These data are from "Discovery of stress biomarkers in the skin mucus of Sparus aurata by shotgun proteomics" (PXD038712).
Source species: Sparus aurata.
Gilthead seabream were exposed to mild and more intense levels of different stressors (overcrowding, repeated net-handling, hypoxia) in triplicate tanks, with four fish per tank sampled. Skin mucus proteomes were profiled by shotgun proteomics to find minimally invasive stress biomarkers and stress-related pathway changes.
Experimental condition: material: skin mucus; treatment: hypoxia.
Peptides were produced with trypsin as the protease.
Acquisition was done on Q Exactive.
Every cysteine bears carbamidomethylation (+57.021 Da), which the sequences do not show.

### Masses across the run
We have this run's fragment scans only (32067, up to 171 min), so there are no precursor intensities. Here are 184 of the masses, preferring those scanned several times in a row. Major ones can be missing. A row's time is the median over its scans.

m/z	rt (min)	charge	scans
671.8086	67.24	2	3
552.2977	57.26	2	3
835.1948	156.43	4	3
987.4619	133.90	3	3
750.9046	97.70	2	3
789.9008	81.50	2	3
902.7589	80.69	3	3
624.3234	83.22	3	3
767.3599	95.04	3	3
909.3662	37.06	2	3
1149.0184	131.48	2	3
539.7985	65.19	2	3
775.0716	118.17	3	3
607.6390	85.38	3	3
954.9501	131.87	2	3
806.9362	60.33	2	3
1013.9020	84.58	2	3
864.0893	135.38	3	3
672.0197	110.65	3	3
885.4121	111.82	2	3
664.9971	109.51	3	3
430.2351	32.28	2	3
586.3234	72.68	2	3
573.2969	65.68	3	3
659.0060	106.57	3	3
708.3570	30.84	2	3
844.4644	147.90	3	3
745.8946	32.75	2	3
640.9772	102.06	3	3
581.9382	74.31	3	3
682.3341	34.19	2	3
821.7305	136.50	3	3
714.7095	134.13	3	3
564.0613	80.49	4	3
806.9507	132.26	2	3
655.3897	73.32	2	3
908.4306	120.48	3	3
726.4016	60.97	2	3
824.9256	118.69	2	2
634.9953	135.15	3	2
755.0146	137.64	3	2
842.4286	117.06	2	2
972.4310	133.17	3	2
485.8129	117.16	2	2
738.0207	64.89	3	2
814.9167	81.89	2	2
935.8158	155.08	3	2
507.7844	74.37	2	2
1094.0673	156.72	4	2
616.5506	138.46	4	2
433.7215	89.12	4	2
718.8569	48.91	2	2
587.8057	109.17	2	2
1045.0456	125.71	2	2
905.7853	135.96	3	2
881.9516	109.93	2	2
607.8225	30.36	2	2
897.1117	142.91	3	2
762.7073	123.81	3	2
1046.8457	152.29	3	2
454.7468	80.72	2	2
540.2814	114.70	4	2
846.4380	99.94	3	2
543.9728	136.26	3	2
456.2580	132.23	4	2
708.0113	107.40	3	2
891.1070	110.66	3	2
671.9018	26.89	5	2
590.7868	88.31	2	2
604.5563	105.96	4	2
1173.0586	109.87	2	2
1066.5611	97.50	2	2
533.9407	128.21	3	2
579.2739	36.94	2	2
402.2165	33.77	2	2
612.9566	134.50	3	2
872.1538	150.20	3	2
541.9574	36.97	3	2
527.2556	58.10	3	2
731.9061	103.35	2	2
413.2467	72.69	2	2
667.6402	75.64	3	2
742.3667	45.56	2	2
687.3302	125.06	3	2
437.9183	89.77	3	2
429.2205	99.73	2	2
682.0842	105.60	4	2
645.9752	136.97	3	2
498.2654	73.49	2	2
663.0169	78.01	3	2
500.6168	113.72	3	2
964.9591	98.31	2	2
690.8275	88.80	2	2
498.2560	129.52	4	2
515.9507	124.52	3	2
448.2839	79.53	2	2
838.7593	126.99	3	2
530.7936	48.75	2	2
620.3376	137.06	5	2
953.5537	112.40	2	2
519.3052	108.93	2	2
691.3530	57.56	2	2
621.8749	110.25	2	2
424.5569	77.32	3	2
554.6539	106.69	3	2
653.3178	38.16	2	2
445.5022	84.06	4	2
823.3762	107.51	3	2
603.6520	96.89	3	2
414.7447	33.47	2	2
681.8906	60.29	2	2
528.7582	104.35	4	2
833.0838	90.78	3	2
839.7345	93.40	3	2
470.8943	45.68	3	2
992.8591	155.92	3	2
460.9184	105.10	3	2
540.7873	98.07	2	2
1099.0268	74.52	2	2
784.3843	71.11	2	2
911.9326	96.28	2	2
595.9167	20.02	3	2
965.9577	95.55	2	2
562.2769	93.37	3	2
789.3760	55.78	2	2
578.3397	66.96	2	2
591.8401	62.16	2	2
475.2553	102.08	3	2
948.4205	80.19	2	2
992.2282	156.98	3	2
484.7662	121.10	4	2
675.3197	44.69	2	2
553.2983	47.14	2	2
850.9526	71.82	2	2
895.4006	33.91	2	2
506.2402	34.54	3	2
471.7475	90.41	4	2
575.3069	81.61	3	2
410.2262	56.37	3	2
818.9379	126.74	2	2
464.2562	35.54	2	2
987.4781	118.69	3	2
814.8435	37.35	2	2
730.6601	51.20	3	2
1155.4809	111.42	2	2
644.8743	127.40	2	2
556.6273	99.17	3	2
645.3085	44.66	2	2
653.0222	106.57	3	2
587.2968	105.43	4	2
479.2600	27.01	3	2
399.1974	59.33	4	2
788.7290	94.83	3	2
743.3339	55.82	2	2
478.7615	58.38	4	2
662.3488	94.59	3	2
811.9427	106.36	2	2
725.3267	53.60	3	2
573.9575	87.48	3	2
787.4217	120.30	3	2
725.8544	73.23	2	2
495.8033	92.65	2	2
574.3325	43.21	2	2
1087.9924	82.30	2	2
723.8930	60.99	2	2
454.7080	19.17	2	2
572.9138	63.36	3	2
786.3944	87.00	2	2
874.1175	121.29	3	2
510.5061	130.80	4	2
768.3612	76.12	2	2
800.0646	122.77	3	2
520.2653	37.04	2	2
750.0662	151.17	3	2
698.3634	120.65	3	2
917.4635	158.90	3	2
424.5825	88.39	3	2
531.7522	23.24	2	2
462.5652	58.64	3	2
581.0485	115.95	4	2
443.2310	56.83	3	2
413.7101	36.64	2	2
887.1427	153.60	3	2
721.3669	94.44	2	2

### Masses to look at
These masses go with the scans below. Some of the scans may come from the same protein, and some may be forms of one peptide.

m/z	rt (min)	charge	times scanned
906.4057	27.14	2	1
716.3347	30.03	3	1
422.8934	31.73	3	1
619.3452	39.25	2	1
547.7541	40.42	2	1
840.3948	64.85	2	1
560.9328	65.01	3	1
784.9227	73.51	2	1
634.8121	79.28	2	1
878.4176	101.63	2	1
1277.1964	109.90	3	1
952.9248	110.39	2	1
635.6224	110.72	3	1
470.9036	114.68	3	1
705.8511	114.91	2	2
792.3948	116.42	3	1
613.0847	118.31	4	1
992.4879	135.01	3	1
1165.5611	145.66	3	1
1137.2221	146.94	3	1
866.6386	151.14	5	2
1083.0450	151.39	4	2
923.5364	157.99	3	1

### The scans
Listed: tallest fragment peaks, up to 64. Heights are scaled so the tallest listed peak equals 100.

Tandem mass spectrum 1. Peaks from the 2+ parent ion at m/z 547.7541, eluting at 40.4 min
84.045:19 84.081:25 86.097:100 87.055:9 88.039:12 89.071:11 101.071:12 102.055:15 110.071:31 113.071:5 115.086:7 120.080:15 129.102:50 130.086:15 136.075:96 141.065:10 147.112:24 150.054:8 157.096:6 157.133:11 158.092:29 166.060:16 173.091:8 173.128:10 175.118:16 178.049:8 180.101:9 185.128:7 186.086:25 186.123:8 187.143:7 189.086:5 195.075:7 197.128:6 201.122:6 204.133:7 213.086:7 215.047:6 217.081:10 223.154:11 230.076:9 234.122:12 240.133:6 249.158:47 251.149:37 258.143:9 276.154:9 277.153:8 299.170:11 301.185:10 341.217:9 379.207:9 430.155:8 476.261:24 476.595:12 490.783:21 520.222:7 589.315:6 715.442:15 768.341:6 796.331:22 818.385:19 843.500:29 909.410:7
Best candidate: NAIFEDEEK
ID confidence: confident, 99%
Source protein: Golgi associated, gamma adaptin ear containing, ARF binding protein 1 (GGA1, A0A671UX14)
Assigned peaks:
147.112: y1
276.154: y2
520.222: y4
796.331: y6
909.410: y7
186.086: b2
299.170: b3
129.102: y1-H2O
130.086: y1-NH3
258.143: y2-H2O
87.055: a1
158.092: a2
84.045: imm(E-H2O)
84.081: imm(K-NH3)
86.097: imm(L/I)
88.039: imm(D)
102.055: imm(E)
120.080: imm(F)

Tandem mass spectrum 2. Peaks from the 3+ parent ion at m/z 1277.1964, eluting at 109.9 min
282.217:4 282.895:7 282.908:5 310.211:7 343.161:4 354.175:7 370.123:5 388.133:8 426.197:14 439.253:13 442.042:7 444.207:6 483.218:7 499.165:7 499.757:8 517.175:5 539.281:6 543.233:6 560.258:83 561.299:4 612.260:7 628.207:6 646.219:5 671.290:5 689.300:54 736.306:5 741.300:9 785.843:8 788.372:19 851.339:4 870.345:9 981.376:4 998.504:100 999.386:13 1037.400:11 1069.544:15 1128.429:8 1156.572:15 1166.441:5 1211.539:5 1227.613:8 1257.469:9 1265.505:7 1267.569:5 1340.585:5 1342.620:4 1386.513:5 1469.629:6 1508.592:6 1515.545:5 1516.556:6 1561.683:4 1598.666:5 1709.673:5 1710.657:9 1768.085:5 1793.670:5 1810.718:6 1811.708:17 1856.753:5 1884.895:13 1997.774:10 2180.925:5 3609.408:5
Best candidate: EVIPGAQEEEEEEEEEEEEEDDASAPLVEPCQR
ID confidence: probable, 90%
Source protein: Kelch domain containing 4 (KLHDC4, A0A671UUZ0)
Assigned peaks:
560.258: y4
689.300: y5
788.372: y6
998.504: y8
499.757: y8 2+
1069.544: y9
1156.572: y10
1227.613: y11
439.253: b4
1211.539: b11
1340.585: b12
1469.629: b13
1598.666: b14
1856.753: b16
543.233: y4-NH3
671.290: y5-H2O
310.211: internal VIP
354.175: internal PGAQ
370.123: internal EEE-H2O
388.133: internal EEE
483.218: internal PGAQE
517.175: internal EEEE
612.260: internal PGAQEE

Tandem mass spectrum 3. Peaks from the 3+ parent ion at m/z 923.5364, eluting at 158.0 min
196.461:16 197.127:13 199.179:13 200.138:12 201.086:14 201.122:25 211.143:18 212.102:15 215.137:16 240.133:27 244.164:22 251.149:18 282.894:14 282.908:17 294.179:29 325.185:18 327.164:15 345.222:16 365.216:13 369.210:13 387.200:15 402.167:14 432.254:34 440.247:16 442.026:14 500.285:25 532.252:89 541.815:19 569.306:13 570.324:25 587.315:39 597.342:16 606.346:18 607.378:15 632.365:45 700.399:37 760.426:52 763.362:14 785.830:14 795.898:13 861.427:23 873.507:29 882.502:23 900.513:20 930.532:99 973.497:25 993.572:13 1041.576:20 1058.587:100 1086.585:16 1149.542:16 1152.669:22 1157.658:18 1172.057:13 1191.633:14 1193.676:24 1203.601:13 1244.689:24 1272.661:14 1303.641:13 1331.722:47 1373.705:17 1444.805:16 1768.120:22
Best candidate: LSPAAFLSLPLTLLSSVQGLQSISGLR
ID confidence: confident, 99%
Source protein: Trafficking protein particle complex subunit 13 (TRAPPC13, A0A671X6M6)
Assigned peaks:
345.222: y3
432.254: y4
632.365: y6
760.426: y7
873.507: y8
930.532: y9
1058.587: y10
1157.658: y11
1244.689: y12
1331.722: y13
1444.805: y14
201.122: b2
369.210: b4
440.247: b5
587.315: b6
700.399: b7
900.513: b9
570.324: y11-H2O 2+
569.306: b6-H2O
882.502: b9-H2O
1193.676: b12-H2O
197.127: internal LT-H2O
211.143: internal LP
215.137: internal LT
240.133: internal PAA
327.164: internal SPAA
387.200: internal PAAF
500.285: internal PAAFL
Probably co-isolated: NPLLSMVTLLGAAIATGNAVVMVPCQK (3+, m/z 923.50): b2 212.102, b3 325.185, y4 532.252, y7 861.427, y12 1303.641

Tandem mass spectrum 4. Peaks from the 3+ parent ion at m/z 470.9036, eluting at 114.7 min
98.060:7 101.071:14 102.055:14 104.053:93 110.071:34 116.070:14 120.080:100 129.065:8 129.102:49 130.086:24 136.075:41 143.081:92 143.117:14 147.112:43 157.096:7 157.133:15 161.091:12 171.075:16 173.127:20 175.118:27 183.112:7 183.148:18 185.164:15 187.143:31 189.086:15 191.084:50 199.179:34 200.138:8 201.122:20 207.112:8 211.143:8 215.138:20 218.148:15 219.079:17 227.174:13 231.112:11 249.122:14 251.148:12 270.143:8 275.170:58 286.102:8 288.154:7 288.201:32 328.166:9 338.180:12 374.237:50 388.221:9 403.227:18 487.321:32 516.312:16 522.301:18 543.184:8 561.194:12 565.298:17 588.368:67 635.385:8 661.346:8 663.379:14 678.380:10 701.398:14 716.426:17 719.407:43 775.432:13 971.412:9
Best candidate: SMSTDGLMTLVGAK
ID confidence: confident, 99%
Source protein: Citrate synthase (CS, A0A0B4KJH3)
Assigned peaks:
147.112: y1
218.148: y2
275.170: y3
374.237: y4
487.321: y5
588.368: y6
719.407: y7
219.079: b2
129.102: y1-H2O
130.086: y1-NH3
200.138: y2-H2O
201.122: y2-NH3
701.398: y7-H2O
561.194: b6-H2O
191.084: a2
104.053: imm(M)

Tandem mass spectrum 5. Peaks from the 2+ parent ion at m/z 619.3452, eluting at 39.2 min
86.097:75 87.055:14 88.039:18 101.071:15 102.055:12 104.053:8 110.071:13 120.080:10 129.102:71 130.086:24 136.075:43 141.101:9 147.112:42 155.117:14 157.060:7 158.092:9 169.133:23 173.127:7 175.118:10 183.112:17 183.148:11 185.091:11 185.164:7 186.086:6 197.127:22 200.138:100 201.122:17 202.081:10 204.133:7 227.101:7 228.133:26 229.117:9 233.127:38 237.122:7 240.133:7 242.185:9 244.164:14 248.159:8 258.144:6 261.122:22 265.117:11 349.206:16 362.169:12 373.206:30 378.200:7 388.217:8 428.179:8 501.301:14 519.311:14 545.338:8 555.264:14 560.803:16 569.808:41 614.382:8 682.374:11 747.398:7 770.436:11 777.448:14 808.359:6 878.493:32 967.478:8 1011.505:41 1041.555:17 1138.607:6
Best candidate: VPYTYLKPEK
ID confidence: confident, 99%
Source protein: Lipoxygenase domain-containing protein (LOC115591220, A0A671X1L3)
Assigned peaks:
147.112: y1
373.206: y3
501.301: y4
614.382: y5
777.448: y6
878.493: y7
1041.555: y8
1138.607: y9
569.808: y9 2+
197.127: b2
129.102: y1-H2O
130.086: y1-NH3
258.144: y2-H2O
560.803: y9-H2O 2+
169.133: a2
362.169: internal PYT
378.200: internal TYL
428.179: internal YTY
86.097: imm(L/I)
102.055: imm(E)
136.075: imm(Y)
Probably co-isolated: NISNQYGITTK (2+, m/z 619.82): b2 228.133, y2 248.159, y3 349.206, y5 519.311, y6 682.374, y9 1011.505

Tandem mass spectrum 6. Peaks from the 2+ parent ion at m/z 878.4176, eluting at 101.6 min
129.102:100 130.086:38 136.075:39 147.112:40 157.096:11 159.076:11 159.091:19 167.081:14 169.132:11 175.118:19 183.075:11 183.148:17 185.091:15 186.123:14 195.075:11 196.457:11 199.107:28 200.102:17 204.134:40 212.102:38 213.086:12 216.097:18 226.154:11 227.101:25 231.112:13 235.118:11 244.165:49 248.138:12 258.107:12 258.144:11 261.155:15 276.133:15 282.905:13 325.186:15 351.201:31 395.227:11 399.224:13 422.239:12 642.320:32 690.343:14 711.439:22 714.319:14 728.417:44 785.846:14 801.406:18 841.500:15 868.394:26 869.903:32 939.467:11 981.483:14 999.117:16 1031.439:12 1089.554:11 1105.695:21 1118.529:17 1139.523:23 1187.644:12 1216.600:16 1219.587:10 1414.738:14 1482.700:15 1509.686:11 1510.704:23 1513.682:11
Best candidate: QFNFTHICAGASAFGK
ID confidence: confident, 99%
Source protein: Electron transfer flavoprotein subunit alpha, mitochondrial (ETFA, A0A671XRW6)
Assigned peaks:
147.112: y1
204.134: y2
351.201: y3
422.239: y4
868.394: y9
981.483: y10
1118.529: y11
1219.587: y12
276.133: b2
129.102: y1-H2O
130.086: y1-NH3
186.123: y2-H2O
1031.439: b8-NH3
248.138: a2
869.903: prec-NH3 2+
200.102: internal AGA
216.097: internal GAS

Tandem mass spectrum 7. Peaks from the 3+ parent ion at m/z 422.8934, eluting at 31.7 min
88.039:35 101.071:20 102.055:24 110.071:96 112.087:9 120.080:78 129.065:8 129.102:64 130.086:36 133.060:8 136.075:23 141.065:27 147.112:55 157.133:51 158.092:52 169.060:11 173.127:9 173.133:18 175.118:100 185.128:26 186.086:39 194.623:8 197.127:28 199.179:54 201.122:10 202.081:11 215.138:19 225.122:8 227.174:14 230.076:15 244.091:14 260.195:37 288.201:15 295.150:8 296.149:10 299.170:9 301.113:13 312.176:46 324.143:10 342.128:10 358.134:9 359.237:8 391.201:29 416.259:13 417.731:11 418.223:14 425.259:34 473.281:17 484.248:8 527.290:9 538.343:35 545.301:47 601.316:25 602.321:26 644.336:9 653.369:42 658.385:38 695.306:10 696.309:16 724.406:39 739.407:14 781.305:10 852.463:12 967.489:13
Best candidate: LLNSTHPEDLK
ID confidence: probable, 90%
Source protein: Golgi associated, gamma adaptin ear containing, ARF binding protein 1 (GGA1, A0A671UX14)
Assigned peaks:
147.112: y1
260.195: y2
601.316: y5
227.174: b2
129.102: y1-H2O
130.086: y1-NH3
199.179: a2
88.039: imm(D)
102.055: imm(E)
110.071: imm(H)

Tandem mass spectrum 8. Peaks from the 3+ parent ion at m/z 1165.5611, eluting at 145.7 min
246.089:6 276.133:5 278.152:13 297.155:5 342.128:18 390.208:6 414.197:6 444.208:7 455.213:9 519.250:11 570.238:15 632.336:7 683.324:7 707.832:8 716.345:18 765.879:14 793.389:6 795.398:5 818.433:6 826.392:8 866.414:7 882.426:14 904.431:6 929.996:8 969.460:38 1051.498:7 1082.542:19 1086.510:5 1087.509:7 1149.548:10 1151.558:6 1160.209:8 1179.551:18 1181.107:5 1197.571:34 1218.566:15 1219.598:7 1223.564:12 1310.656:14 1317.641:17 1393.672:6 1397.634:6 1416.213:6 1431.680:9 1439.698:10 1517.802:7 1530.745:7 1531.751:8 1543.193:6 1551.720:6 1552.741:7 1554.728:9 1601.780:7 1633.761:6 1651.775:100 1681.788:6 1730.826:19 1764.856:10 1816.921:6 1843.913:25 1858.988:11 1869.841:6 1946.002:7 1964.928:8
Best candidate: TLNDVQDRFEVNVAELPDEIDISSYIEQSR
ID confidence: probable, 90%
Source protein: RNA helicase (DDX39A, A0A671YEA2)
Assigned peaks:
390.208: y3
519.250: y4
632.336: y5
795.398: y6
882.426: y7
969.460: y8
1082.542: y9
1197.571: y10
1310.656: y11
1439.698: y12
1554.728: y13
1651.775: y14
826.392: y14 2+
1764.856: y15
1964.928: y17
444.208: b4
1218.566: b10
1317.641: b11
1431.680: b12
716.345: b12 2+
1530.745: b13
765.879: b13 2+
1601.780: b14
1730.826: b15
1843.913: b16
1179.551: y10-H2O
1633.761: y14-H2O
707.832: b12-NH3 2+
342.128: internal PDE
414.197: internal NVAE
455.213: internal ELPD
570.238: internal PDEID
683.324: internal PDEIDI
1531.751: b13 iso1

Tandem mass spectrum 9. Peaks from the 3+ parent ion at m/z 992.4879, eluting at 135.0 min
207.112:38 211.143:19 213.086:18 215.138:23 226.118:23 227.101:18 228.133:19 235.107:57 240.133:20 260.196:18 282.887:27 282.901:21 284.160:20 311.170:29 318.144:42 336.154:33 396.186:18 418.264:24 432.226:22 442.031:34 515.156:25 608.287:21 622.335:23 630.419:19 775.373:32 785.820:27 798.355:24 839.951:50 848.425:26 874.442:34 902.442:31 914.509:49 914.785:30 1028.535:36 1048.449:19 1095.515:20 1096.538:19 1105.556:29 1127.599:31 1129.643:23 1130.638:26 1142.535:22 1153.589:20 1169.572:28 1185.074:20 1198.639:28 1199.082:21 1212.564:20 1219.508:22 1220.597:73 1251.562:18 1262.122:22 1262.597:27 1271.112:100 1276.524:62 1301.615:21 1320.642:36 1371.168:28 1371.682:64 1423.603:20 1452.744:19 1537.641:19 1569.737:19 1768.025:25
Best candidate: YATVTTETEWDRLTQEHPWLLTER
ID confidence: probable, 90%
Source protein: ATP-citrate synthase (ACLY, A0A671Y113)
Assigned peaks:
914.509: y7
839.951: y13 2+
1105.556: y17 2+
1220.597: y19 2+
1271.112: y20 2+
1320.642: y21 2+
1371.168: y22 2+
235.107: b2
336.154: b3
1096.538: y17-H2O 2+
1262.122: y20-H2O 2+
1262.597: y20-NH3 2+
318.144: b3-H2O
775.373: b13-NH3 2+
207.112: a2
1371.682: y22 2+ iso1

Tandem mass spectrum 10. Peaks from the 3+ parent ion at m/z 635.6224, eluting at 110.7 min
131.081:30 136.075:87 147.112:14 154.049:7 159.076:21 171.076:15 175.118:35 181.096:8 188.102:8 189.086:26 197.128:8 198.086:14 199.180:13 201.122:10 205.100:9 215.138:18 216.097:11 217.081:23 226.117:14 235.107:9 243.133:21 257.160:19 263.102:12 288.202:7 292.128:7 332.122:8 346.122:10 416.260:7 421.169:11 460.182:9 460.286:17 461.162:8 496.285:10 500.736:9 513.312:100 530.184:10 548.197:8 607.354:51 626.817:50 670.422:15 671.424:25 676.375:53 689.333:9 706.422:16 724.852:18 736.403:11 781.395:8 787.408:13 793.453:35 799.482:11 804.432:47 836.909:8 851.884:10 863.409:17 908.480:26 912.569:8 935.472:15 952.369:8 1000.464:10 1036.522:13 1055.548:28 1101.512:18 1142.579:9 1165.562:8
Best candidate: SAFDSTMETMQYPQIR
ID confidence: confident, 99%
Source protein: a variant or close relative of ATP-citrate synthase (ACLY, A0A671Y113)
Assigned peaks:
175.118: y1
288.202: y2
416.260: y3
513.312: y4
257.160: y4 2+
676.375: y5
804.432: y6
935.472: y7
1036.522: y8
1165.562: y9
159.076: b2
421.169: b4
496.285: y4-NH3
787.408: y6-NH3
952.369: b9-H2O
131.081: a2
171.076: internal ST-H2O
189.086: internal ST
226.117: internal PQ
235.107: internal FD-CO
263.102: internal FD
292.128: internal QY
136.075: imm(Y)

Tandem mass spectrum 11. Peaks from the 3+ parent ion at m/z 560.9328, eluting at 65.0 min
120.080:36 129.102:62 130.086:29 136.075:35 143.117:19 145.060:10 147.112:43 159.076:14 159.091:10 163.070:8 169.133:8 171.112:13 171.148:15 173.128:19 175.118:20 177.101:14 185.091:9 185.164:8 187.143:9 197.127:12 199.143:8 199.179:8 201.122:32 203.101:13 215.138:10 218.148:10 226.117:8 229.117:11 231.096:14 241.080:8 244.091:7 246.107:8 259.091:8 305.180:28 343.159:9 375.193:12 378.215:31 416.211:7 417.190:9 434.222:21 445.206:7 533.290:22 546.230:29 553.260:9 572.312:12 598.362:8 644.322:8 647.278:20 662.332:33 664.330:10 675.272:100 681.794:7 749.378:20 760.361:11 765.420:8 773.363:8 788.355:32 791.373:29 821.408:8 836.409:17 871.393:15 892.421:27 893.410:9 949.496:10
Best candidate: RMEEELTEEVESAK isolated at M+1
ID confidence: confident, 99%
Source protein: Structural maintenance of chromosomes protein (SMC1A, A0A671XB76)
Assigned peaks:
147.112: y1
218.148: y2
305.180: y3
434.222: y4
533.290: y5
662.332: y6
791.373: y7
892.421: y8
417.190: b3
546.230: b4
675.272: b5
788.355: b6
445.206: b7 2+
129.102: y1-H2O
130.086: y1-NH3
201.122: y2-NH3
416.211: y4-H2O
644.322: y6-H2O
773.363: y7-H2O
871.393: b7-H2O
647.278: a5
760.361: a6
159.076: internal SA
187.143: internal LT-CO
197.127: internal LT-H2O
203.101: internal TE-CO
215.138: internal LT
229.117: internal EV
231.096: internal TE
241.080: internal EE-H2O
259.091: internal EE

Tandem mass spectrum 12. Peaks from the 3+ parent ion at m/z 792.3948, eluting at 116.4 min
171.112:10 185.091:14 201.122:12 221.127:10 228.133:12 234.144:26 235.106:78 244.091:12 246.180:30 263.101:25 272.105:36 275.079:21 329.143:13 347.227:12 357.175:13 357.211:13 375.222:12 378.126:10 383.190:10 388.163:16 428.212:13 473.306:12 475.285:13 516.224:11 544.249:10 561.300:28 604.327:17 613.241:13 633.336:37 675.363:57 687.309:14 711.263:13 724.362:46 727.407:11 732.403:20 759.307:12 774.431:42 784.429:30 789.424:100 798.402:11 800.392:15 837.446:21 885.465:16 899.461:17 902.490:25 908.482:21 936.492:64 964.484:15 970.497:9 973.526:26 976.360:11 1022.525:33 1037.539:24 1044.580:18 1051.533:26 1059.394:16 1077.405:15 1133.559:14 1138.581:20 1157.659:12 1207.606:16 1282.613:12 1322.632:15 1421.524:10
Best candidate: LGGEVACLVAGTNCAQVAEQISK
ID confidence: confident, 99%
Source protein: Electron transfer flavoprotein subunit alpha, mitochondrial (ETFA, A0A671XRW6)
Assigned peaks:
234.144: y2
347.227: y3
475.285: y4
604.327: y5
675.363: y6
774.431: y7
902.490: y8
973.526: y9
1133.559: y10
171.112: b2
228.133: b3
357.175: b4
687.309: b7
800.392: b8
899.461: b9
970.497: b10
885.465: y8-NH3
244.091: internal GGE
329.143: internal AEQ
428.212: internal QVAE

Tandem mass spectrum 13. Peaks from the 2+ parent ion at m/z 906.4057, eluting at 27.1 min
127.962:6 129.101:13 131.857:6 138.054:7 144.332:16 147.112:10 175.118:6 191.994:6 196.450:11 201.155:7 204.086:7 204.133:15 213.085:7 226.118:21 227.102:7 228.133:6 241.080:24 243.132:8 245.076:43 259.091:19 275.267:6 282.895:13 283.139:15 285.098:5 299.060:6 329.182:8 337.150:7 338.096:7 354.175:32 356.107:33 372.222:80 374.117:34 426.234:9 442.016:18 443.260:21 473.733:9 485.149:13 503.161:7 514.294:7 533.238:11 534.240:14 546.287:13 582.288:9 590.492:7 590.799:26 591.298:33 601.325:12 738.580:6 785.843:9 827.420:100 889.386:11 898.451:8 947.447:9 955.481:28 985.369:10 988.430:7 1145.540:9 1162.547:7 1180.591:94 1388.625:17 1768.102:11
Best candidate: EEDEEPQGAPESAAPAGK
ID confidence: confident, 99%
Source protein: RNA helicase (DDX39A, A0A671YEA2)
Assigned peaks:
147.112: y1
204.133: y2
372.222: y4
443.260: y5
514.294: y6
601.325: y7
827.420: y9
898.451: y10
955.481: y11
1180.591: y13
590.799: y13 2+
259.091: b2
374.117: b3
503.161: b4
985.369: b9
129.101: y1-H2O
426.234: y5-NH3
582.288: y13-NH3 2+
241.080: b2-H2O
356.107: b3-H2O
485.149: b4-H2O
226.118: internal PQ
227.102: internal EP
245.076: internal ED
283.139: internal PQG
354.175: internal PQGA
591.298: y13 2+ iso1

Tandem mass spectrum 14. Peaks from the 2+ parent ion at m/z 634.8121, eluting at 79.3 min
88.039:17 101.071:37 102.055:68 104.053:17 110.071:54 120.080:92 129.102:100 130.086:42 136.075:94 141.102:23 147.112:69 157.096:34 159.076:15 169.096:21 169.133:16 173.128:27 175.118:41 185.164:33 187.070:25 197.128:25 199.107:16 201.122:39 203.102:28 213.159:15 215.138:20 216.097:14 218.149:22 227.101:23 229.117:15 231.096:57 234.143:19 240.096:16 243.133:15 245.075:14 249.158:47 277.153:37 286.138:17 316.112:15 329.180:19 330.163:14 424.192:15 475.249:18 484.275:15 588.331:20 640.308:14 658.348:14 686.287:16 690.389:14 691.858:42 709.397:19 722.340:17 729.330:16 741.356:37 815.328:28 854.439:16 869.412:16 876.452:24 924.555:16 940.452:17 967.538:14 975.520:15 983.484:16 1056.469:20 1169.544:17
Best candidate: VGEEITCFVSK
ID confidence: confident, 99%
Source protein: Protein RRP5 homolog (PDCD11, A0A671UAU2)
Assigned peaks:
147.112: y1
234.143: y2
640.308: y5
741.356: y6
854.439: y7
983.484: y8
1169.544: y10
157.096: b2
286.138: b3
130.086: y1-NH3
129.102: a2
316.112: internal GEE
102.055: imm(E)
120.080: imm(F)

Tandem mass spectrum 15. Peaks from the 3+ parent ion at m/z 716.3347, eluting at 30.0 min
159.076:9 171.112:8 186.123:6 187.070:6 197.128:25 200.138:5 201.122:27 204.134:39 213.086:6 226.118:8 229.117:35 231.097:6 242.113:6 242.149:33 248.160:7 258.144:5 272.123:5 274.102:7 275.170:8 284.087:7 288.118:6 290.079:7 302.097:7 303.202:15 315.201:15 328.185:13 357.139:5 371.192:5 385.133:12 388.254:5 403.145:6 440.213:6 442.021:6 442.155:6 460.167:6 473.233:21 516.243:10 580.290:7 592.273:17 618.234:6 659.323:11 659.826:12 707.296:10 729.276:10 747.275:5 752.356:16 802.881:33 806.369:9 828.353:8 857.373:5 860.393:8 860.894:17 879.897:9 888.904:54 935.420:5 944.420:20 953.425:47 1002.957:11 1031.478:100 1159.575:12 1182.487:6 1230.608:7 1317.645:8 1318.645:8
Best candidate: AAVEGDTGESAKPQVDCEVGK
ID confidence: confident, 99%
Source protein: Protein RRP5 homolog (PDCD11, A0A671UAU2)
Assigned peaks:
204.134: y2
303.202: y3
592.273: y5
707.296: y6
806.369: y7
1031.478: y9
516.243: y9 2+
1159.575: y10
580.290: y10 2+
1230.608: y11
1317.645: y12
659.323: y12 2+
752.356: y14 2+
802.881: y15 2+
860.393: y16 2+
888.904: y17 2+
953.425: y18 2+
1002.957: y19 2+
242.149: b3
371.192: b4
186.123: y2-H2O
879.897: y17-H2O 2+
944.420: y18-H2O 2+
159.076: internal TG
171.112: internal AV
187.070: internal EG
200.138: internal AK
201.122: internal VE-CO
226.118: internal PQ
229.117: internal VE
274.102: internal GDT
284.087: internal EGD-H2O
288.118: internal TGE
290.079: internal CE
302.097: internal EGD
403.145: internal EGDT
440.213: internal PQVD
659.826: y12 2+ iso1
860.894: y16 2+ iso1
1318.645: y12 iso1

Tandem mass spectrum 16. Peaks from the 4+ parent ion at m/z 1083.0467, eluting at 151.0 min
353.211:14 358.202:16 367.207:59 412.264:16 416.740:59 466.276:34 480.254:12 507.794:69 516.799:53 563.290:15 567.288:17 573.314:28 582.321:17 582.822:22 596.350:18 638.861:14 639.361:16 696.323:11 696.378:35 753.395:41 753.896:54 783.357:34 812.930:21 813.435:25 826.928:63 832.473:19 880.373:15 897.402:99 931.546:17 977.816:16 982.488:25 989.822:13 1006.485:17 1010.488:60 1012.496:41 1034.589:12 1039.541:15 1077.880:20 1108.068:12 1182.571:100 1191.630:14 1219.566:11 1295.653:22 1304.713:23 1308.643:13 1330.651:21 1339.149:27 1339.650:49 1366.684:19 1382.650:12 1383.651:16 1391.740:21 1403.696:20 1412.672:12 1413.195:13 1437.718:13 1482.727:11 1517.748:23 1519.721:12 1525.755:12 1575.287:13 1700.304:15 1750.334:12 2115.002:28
Best candidate: RAALPSHVVTMLDNFPTNLHPMSQFSAAITALNSESSFAR
ID confidence: confident, 99%
Source protein: Citrate synthase (CS, A0A0B4KJH3)
Assigned peaks:
480.254: y4
567.288: y5
696.323: y6
783.357: y7
897.402: y8
1010.488: y9
1182.571: y11
1295.653: y12
1366.684: y13
1437.718: y14
2115.002: y20
1339.149: y25 2+
1412.672: y26 2+
412.264: b4
596.350: b6
367.207: b7 2+
832.473: b8
416.740: b8 2+
931.546: b9
466.276: b9 2+
516.799: b10 2+
582.321: b11 2+
638.861: b12 2+
1391.740: b13
696.378: b13 2+
753.395: b14 2+
826.928: b15 2+
1039.541: b19 2+
1108.068: b20 2+
1517.748: b28 2+
880.373: y8-NH3
358.202: b7-H2O 2+
507.794: b10-H2O 2+
573.314: b11-H2O 2+
563.290: internal PTNLH
582.822: b11 2+ iso1
639.361: b12 2+ iso1
753.896: b14 2+ iso1
1339.650: y25 2+ iso1

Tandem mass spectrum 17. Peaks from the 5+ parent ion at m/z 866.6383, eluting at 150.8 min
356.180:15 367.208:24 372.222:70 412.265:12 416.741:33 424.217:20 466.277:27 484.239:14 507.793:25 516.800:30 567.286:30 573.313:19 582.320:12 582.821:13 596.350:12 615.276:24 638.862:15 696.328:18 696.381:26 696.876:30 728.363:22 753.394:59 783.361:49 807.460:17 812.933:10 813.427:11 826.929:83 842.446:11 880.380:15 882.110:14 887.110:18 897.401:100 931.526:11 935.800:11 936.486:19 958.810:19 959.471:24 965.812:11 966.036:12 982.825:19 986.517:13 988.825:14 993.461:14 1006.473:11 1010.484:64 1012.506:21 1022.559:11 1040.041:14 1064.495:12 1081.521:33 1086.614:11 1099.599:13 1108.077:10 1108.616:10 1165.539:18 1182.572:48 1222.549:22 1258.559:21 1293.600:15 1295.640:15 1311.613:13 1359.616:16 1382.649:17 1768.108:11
The same neutral mass as scan 16, in a different charge state and at about the same time. Shared peaks include that scan's b15 2+, b20 2+, y5, y6, y7, y8, y9 and y11.
Best candidate: RAALPSHVVTMLDNFPTNLHPMSQFSAAITALNSESSFAR
ID confidence: confident, 99%
Source protein: Citrate synthase (CS, A0A0B4KJH3)
Assigned peaks:
567.286: y5
696.328: y6
783.361: y7
897.401: y8
1010.484: y9
1081.521: y10
1182.572: y11
412.265: b4
596.350: b6
367.208: b7 2+
416.741: b8 2+
466.277: b9 2+
516.800: b10 2+
582.320: b11 2+
638.862: b12 2+
696.381: b13 2+
753.394: b14 2+
826.929: b15 2+
1108.077: b20 2+
935.800: b25 3+
880.380: y8-NH3
993.461: y9-NH3
1064.495: y10-NH3
1165.539: y11-NH3
507.793: b10-H2O 2+
573.313: b11-H2O 2+
582.821: b11 2+ iso1
696.876: b13 2+ iso1

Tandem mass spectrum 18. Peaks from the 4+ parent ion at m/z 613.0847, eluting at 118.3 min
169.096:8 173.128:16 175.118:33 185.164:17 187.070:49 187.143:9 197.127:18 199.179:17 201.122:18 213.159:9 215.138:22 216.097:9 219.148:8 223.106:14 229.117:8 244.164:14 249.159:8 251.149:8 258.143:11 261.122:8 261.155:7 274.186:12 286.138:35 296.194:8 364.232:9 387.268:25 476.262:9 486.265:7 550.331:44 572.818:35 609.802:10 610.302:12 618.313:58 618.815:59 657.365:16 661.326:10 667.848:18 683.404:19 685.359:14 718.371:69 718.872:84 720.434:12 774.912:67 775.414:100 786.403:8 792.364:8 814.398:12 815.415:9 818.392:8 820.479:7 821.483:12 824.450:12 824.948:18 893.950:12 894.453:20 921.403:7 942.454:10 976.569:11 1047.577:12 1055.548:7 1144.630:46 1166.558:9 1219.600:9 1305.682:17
Best candidate: ITRDQAEQLLHPPETGLYLVR
ID confidence: confident, 99%
Source protein: Tyrosine-protein kinase (CSK, A0A671WV05)
Assigned peaks:
175.118: y1
274.186: y2
387.268: y3
550.331: y4
720.434: y6
821.483: y7
1047.577: y9
1144.630: y10
572.818: y10 2+
215.138: b2
486.265: b4
685.359: b6
814.398: b7
942.454: b8
1055.548: b9
1305.682: b11
893.950: b16 2+
197.127: b2-H2O
187.143: a2
657.365: a6
786.403: a7
364.232: internal LLH
894.453: b16 2+ iso1

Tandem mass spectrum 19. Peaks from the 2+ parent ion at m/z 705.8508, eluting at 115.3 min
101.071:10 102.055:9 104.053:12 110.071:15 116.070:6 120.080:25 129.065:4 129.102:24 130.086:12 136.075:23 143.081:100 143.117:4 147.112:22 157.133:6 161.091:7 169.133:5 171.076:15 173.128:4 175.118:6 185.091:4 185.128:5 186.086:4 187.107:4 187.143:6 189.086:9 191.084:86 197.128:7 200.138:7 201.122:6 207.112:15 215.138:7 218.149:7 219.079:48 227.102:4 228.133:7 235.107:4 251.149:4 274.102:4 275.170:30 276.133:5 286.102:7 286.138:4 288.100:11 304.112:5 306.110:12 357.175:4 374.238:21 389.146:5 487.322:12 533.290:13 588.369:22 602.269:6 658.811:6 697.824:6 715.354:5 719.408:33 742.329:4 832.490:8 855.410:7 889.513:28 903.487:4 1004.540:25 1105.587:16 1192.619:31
The same neutral mass as scan 4, in a different charge state. Shared peaks include scan 4's b2, y1, y2, y3, y4, y5, y6 and y7.
Best candidate: SMSTDGLMTLVGAK
ID confidence: confident, 99%
Source protein: Citrate synthase (CS, A0A0B4KJH3)
Assigned peaks:
147.112: y1
218.149: y2
275.170: y3
374.238: y4
487.322: y5
588.369: y6
719.408: y7
832.490: y8
889.513: y9
1004.540: y10
1105.587: y11
1192.619: y12
219.079: b2
306.110: b3
129.102: y1-H2O
130.086: y1-NH3
200.138: y2-H2O
201.122: y2-NH3
288.100: b3-H2O
389.146: b4-H2O
191.084: a2
101.071: internal GA-CO
129.065: internal GA
161.091: internal ST-CO
171.076: internal ST-H2O
187.143: internal TL-CO
189.086: internal ST
197.128: internal TL-H2O
215.138: internal TL
228.133: internal VGA
274.102: internal TDG
286.102: internal STD-H2O
286.138: internal DGL
304.112: internal STD
104.053: imm(M)

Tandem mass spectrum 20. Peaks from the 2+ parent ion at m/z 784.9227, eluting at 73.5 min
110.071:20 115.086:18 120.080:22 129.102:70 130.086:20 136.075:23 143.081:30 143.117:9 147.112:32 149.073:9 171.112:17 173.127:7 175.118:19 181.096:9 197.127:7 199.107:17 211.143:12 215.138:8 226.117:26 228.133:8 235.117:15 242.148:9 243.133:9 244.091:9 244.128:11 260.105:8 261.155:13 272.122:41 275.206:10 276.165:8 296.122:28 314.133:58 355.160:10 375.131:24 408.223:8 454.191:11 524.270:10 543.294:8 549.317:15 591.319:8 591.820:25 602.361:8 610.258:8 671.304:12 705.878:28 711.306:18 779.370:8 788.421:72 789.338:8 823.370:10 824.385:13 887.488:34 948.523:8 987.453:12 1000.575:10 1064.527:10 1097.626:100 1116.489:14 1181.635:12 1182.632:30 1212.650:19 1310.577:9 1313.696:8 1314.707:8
Best candidate: GTPTDPLVGEQVVTR
ID confidence: probable, 90%
Source protein: SET binding factor 1 (SBF1, A0A671Y0X9)
Assigned peaks:
175.118: y1
276.165: y2
602.361: y5
788.421: y7
887.488: y8
1000.575: y9
1097.626: y10
549.317: y10 2+
1212.650: y11
1313.696: y12
705.878: y13 2+
454.191: b5-H2O
228.133: a3
296.122: internal PTD-H2O
314.133: internal PTD
524.270: internal PTDPL
1314.707: y12 iso1
Probably co-isolated: LNPQEYLTSTSCR (2+, m/z 784.87): y5 610.258, y6 711.306, y7 824.385, y8 987.453, y9 1116.489

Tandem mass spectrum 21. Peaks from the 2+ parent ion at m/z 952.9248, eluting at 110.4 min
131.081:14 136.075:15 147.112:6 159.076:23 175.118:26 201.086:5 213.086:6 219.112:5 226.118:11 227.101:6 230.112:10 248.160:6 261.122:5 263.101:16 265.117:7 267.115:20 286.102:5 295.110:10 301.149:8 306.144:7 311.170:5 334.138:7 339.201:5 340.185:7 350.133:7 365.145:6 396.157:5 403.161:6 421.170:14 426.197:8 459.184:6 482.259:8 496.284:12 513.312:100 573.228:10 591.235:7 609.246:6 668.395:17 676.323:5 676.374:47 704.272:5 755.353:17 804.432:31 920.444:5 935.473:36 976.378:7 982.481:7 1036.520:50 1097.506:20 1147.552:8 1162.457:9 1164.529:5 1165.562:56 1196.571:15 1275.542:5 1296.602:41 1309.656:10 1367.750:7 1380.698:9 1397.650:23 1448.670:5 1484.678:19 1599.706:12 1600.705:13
Same neutral mass as scan 10, in a different charge state and at about the same time. Recurring here: scan 10's b4, y1, y4, y5, y6, y7, y8 and y9.
Best candidate: SAFDSTMETMQYPQIR
ID confidence: probable, 90%
Source protein: a variant or close relative of ATP-citrate synthase (ACLY, A0A671Y113)
Assigned peaks:
175.118: y1
513.312: y4
676.374: y5
804.432: y6
935.473: y7
1036.520: y8
1165.562: y9
1296.602: y10
1397.650: y11
1484.678: y12
1599.706: y13
159.076: b2
306.144: b3
421.170: b4
609.246: b6
496.284: y4-NH3
1147.552: y9-H2O
403.161: b4-H2O
591.235: b6-H2O
131.081: a2
219.112: internal AF
226.118: internal PQ
261.122: internal YP
263.101: internal FD
334.138: internal AFD
339.201: internal PQI
350.133: internal FDS
136.075: imm(Y)
1600.705: y13 iso1

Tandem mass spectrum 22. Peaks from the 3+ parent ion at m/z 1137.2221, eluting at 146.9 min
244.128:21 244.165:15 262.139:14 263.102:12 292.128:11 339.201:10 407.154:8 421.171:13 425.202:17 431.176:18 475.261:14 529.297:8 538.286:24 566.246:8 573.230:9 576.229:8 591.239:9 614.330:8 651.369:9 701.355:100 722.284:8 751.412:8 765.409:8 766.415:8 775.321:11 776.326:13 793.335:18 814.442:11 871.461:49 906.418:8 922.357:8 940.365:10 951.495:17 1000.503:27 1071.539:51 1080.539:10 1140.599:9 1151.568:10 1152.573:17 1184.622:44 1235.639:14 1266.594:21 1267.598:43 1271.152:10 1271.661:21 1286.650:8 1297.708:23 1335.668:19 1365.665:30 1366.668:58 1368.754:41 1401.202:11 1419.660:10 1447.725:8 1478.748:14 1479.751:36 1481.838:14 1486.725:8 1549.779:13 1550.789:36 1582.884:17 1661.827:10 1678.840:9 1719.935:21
Best candidate: SAFDSTMEAMQYSQIHTIAIIAEGIPEAQTR
ID confidence: confident, 99%
Source protein: ATP-citrate synthase (ACLY, A0A671Y113)
Assigned peaks:
475.261: y4
701.355: y6
814.442: y7
871.461: y8
1000.503: y9
1071.539: y10
1184.622: y11
1297.708: y12
1368.754: y13
1481.838: y14
1582.884: y15
1719.935: y16
1235.639: y22 2+
1271.152: y23 2+
1335.668: y24 2+
1401.202: y25 2+
421.171: b4
940.365: b9
1486.725: y27-NH3 2+
591.239: b6-H2O
722.284: b7-H2O
922.357: b9-H2O
263.102: internal FD
292.128: internal QY
1271.661: y23 2+ iso1

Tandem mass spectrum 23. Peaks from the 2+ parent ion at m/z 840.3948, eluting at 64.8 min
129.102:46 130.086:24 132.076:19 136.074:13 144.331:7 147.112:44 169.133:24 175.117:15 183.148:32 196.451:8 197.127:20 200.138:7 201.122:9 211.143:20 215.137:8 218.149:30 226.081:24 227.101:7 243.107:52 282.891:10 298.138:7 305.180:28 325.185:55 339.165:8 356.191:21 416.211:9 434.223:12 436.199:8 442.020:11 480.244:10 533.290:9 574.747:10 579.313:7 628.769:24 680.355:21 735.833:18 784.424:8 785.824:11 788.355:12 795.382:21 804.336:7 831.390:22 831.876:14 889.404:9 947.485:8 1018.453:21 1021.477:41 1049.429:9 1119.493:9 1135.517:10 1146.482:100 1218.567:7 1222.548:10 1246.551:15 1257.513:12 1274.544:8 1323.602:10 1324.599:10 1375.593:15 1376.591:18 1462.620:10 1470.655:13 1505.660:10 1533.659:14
Best candidate: RMEEELTEEVESAK
ID confidence: confident, 99%
Source protein: Structural maintenance of chromosomes protein (SMC1A, A0A671XB76)
Assigned peaks:
147.112: y1
218.149: y2
305.180: y3
434.223: y4
533.290: y5
788.355: b6
889.404: b7
1018.453: b8
1246.551: b10
1375.593: b11
1462.620: b12
1533.659: b13
129.102: y1-H2O
130.086: y1-NH3
200.138: y2-H2O
201.122: y2-NH3
416.211: y4-H2O
1505.660: y13-H2O
436.199: b7-H2O 2+
1218.567: a10
831.390: prec-H2O 2+
831.876: prec-NH3 2+
1376.591: b11 iso1

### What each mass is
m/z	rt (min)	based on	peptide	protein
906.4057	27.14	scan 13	EEDEEPQGAPESAAPAGK	DDX39A
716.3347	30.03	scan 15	AAVEGDTGESAKPQVDCEVGK	PDCD11
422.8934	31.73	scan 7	LLNSTHPEDLK	GGA1
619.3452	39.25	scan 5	VPYTYLKPEK	Lipoxygenase domain-containing protein (A0A671X1L3)
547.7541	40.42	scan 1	NAIFEDEEK	GGA1
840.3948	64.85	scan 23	RMEEELTEEVESAK	SMC1A
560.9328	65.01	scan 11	RMEEELTEEVESAK isolated at M+1	SMC1A
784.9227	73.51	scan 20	GTPTDPLVGEQVVTR	SBF1
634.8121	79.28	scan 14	VGEEITCFVSK	PDCD11
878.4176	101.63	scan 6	QFNFTHICAGASAFGK	ETFA
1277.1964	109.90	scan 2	EVIPGAQEEEEEEEEEEEEEDDASAPLVEPCQR	KLHDC4
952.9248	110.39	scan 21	SAFDSTMETMQYPQIR	a variant or close relative of ACLY
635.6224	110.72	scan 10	SAFDSTMETMQYPQIR	a variant or close relative of ACLY
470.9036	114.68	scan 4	SMSTDGLMTLVGAK	Citrate synthase (A0A0B4KJH3)
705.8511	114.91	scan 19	SMSTDGLMTLVGAK	Citrate synthase (A0A0B4KJH3)
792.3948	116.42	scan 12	LGGEVACLVAGTNCAQVAEQISK	ETFA
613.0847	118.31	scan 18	ITRDQAEQLLHPPETGLYLVR	CSK
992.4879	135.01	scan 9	YATVTTETEWDRLTQEHPWLLTER	ACLY
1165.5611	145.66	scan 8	TLNDVQDRFEVNVAELPDEIDISSYIEQSR	DDX39A
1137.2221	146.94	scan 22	SAFDSTMEAMQYSQIHTIAIIAEGIPEAQTR	ACLY
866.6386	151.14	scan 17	RAALPSHVVTMLDNFPTNLHPMSQFSAAITALNSESSFAR	Citrate synthase (A0A0B4KJH3)
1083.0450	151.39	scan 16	RAALPSHVVTMLDNFPTNLHPMSQFSAAITALNSESSFAR	Citrate synthase (A0A0B4KJH3)
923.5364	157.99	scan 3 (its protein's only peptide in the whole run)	LSPAAFLSLPLTLLSSVQGLQSISGLR	TRAPPC13 (rests on one peptide)

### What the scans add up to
- Scans 1 and 7: 2 peptides of Golgi associated, gamma adaptin ear containing, ARF binding protein 1 (GGA1, A0A671UX14). These scans cover residues 166-174 and 181-191 of its 658 residues.
- Scans 4, 16, 17 and 19: 2 peptides of Citrate synthase (CS, A0A0B4KJH3). These scans cover residues 147-186 and 454-467 of its 469 residues.
- Scans 6 and 12: 2 peptides of Electron transfer flavoprotein subunit alpha, mitochondrial (ETFA, A0A671XRW6). These scans cover residues 107-129 and 162-177 of its 392 residues.
- Scans 8 and 13: 2 peptides of RNA helicase (DDX39A, A0A671YEA2). These scans cover residues 38-55 and 422-451 of its 451 residues.
- Scans 9, 10, 21 and 22: 3 peptides of ATP-citrate synthase (ACLY, A0A671Y113) or of its close relatives.
- Scans 14 and 15: 2 peptides of Protein RRP5 homolog (PDCD11, A0A671UAU2). These scans cover residues 617-637 and 1124-1134 of its 1811 residues.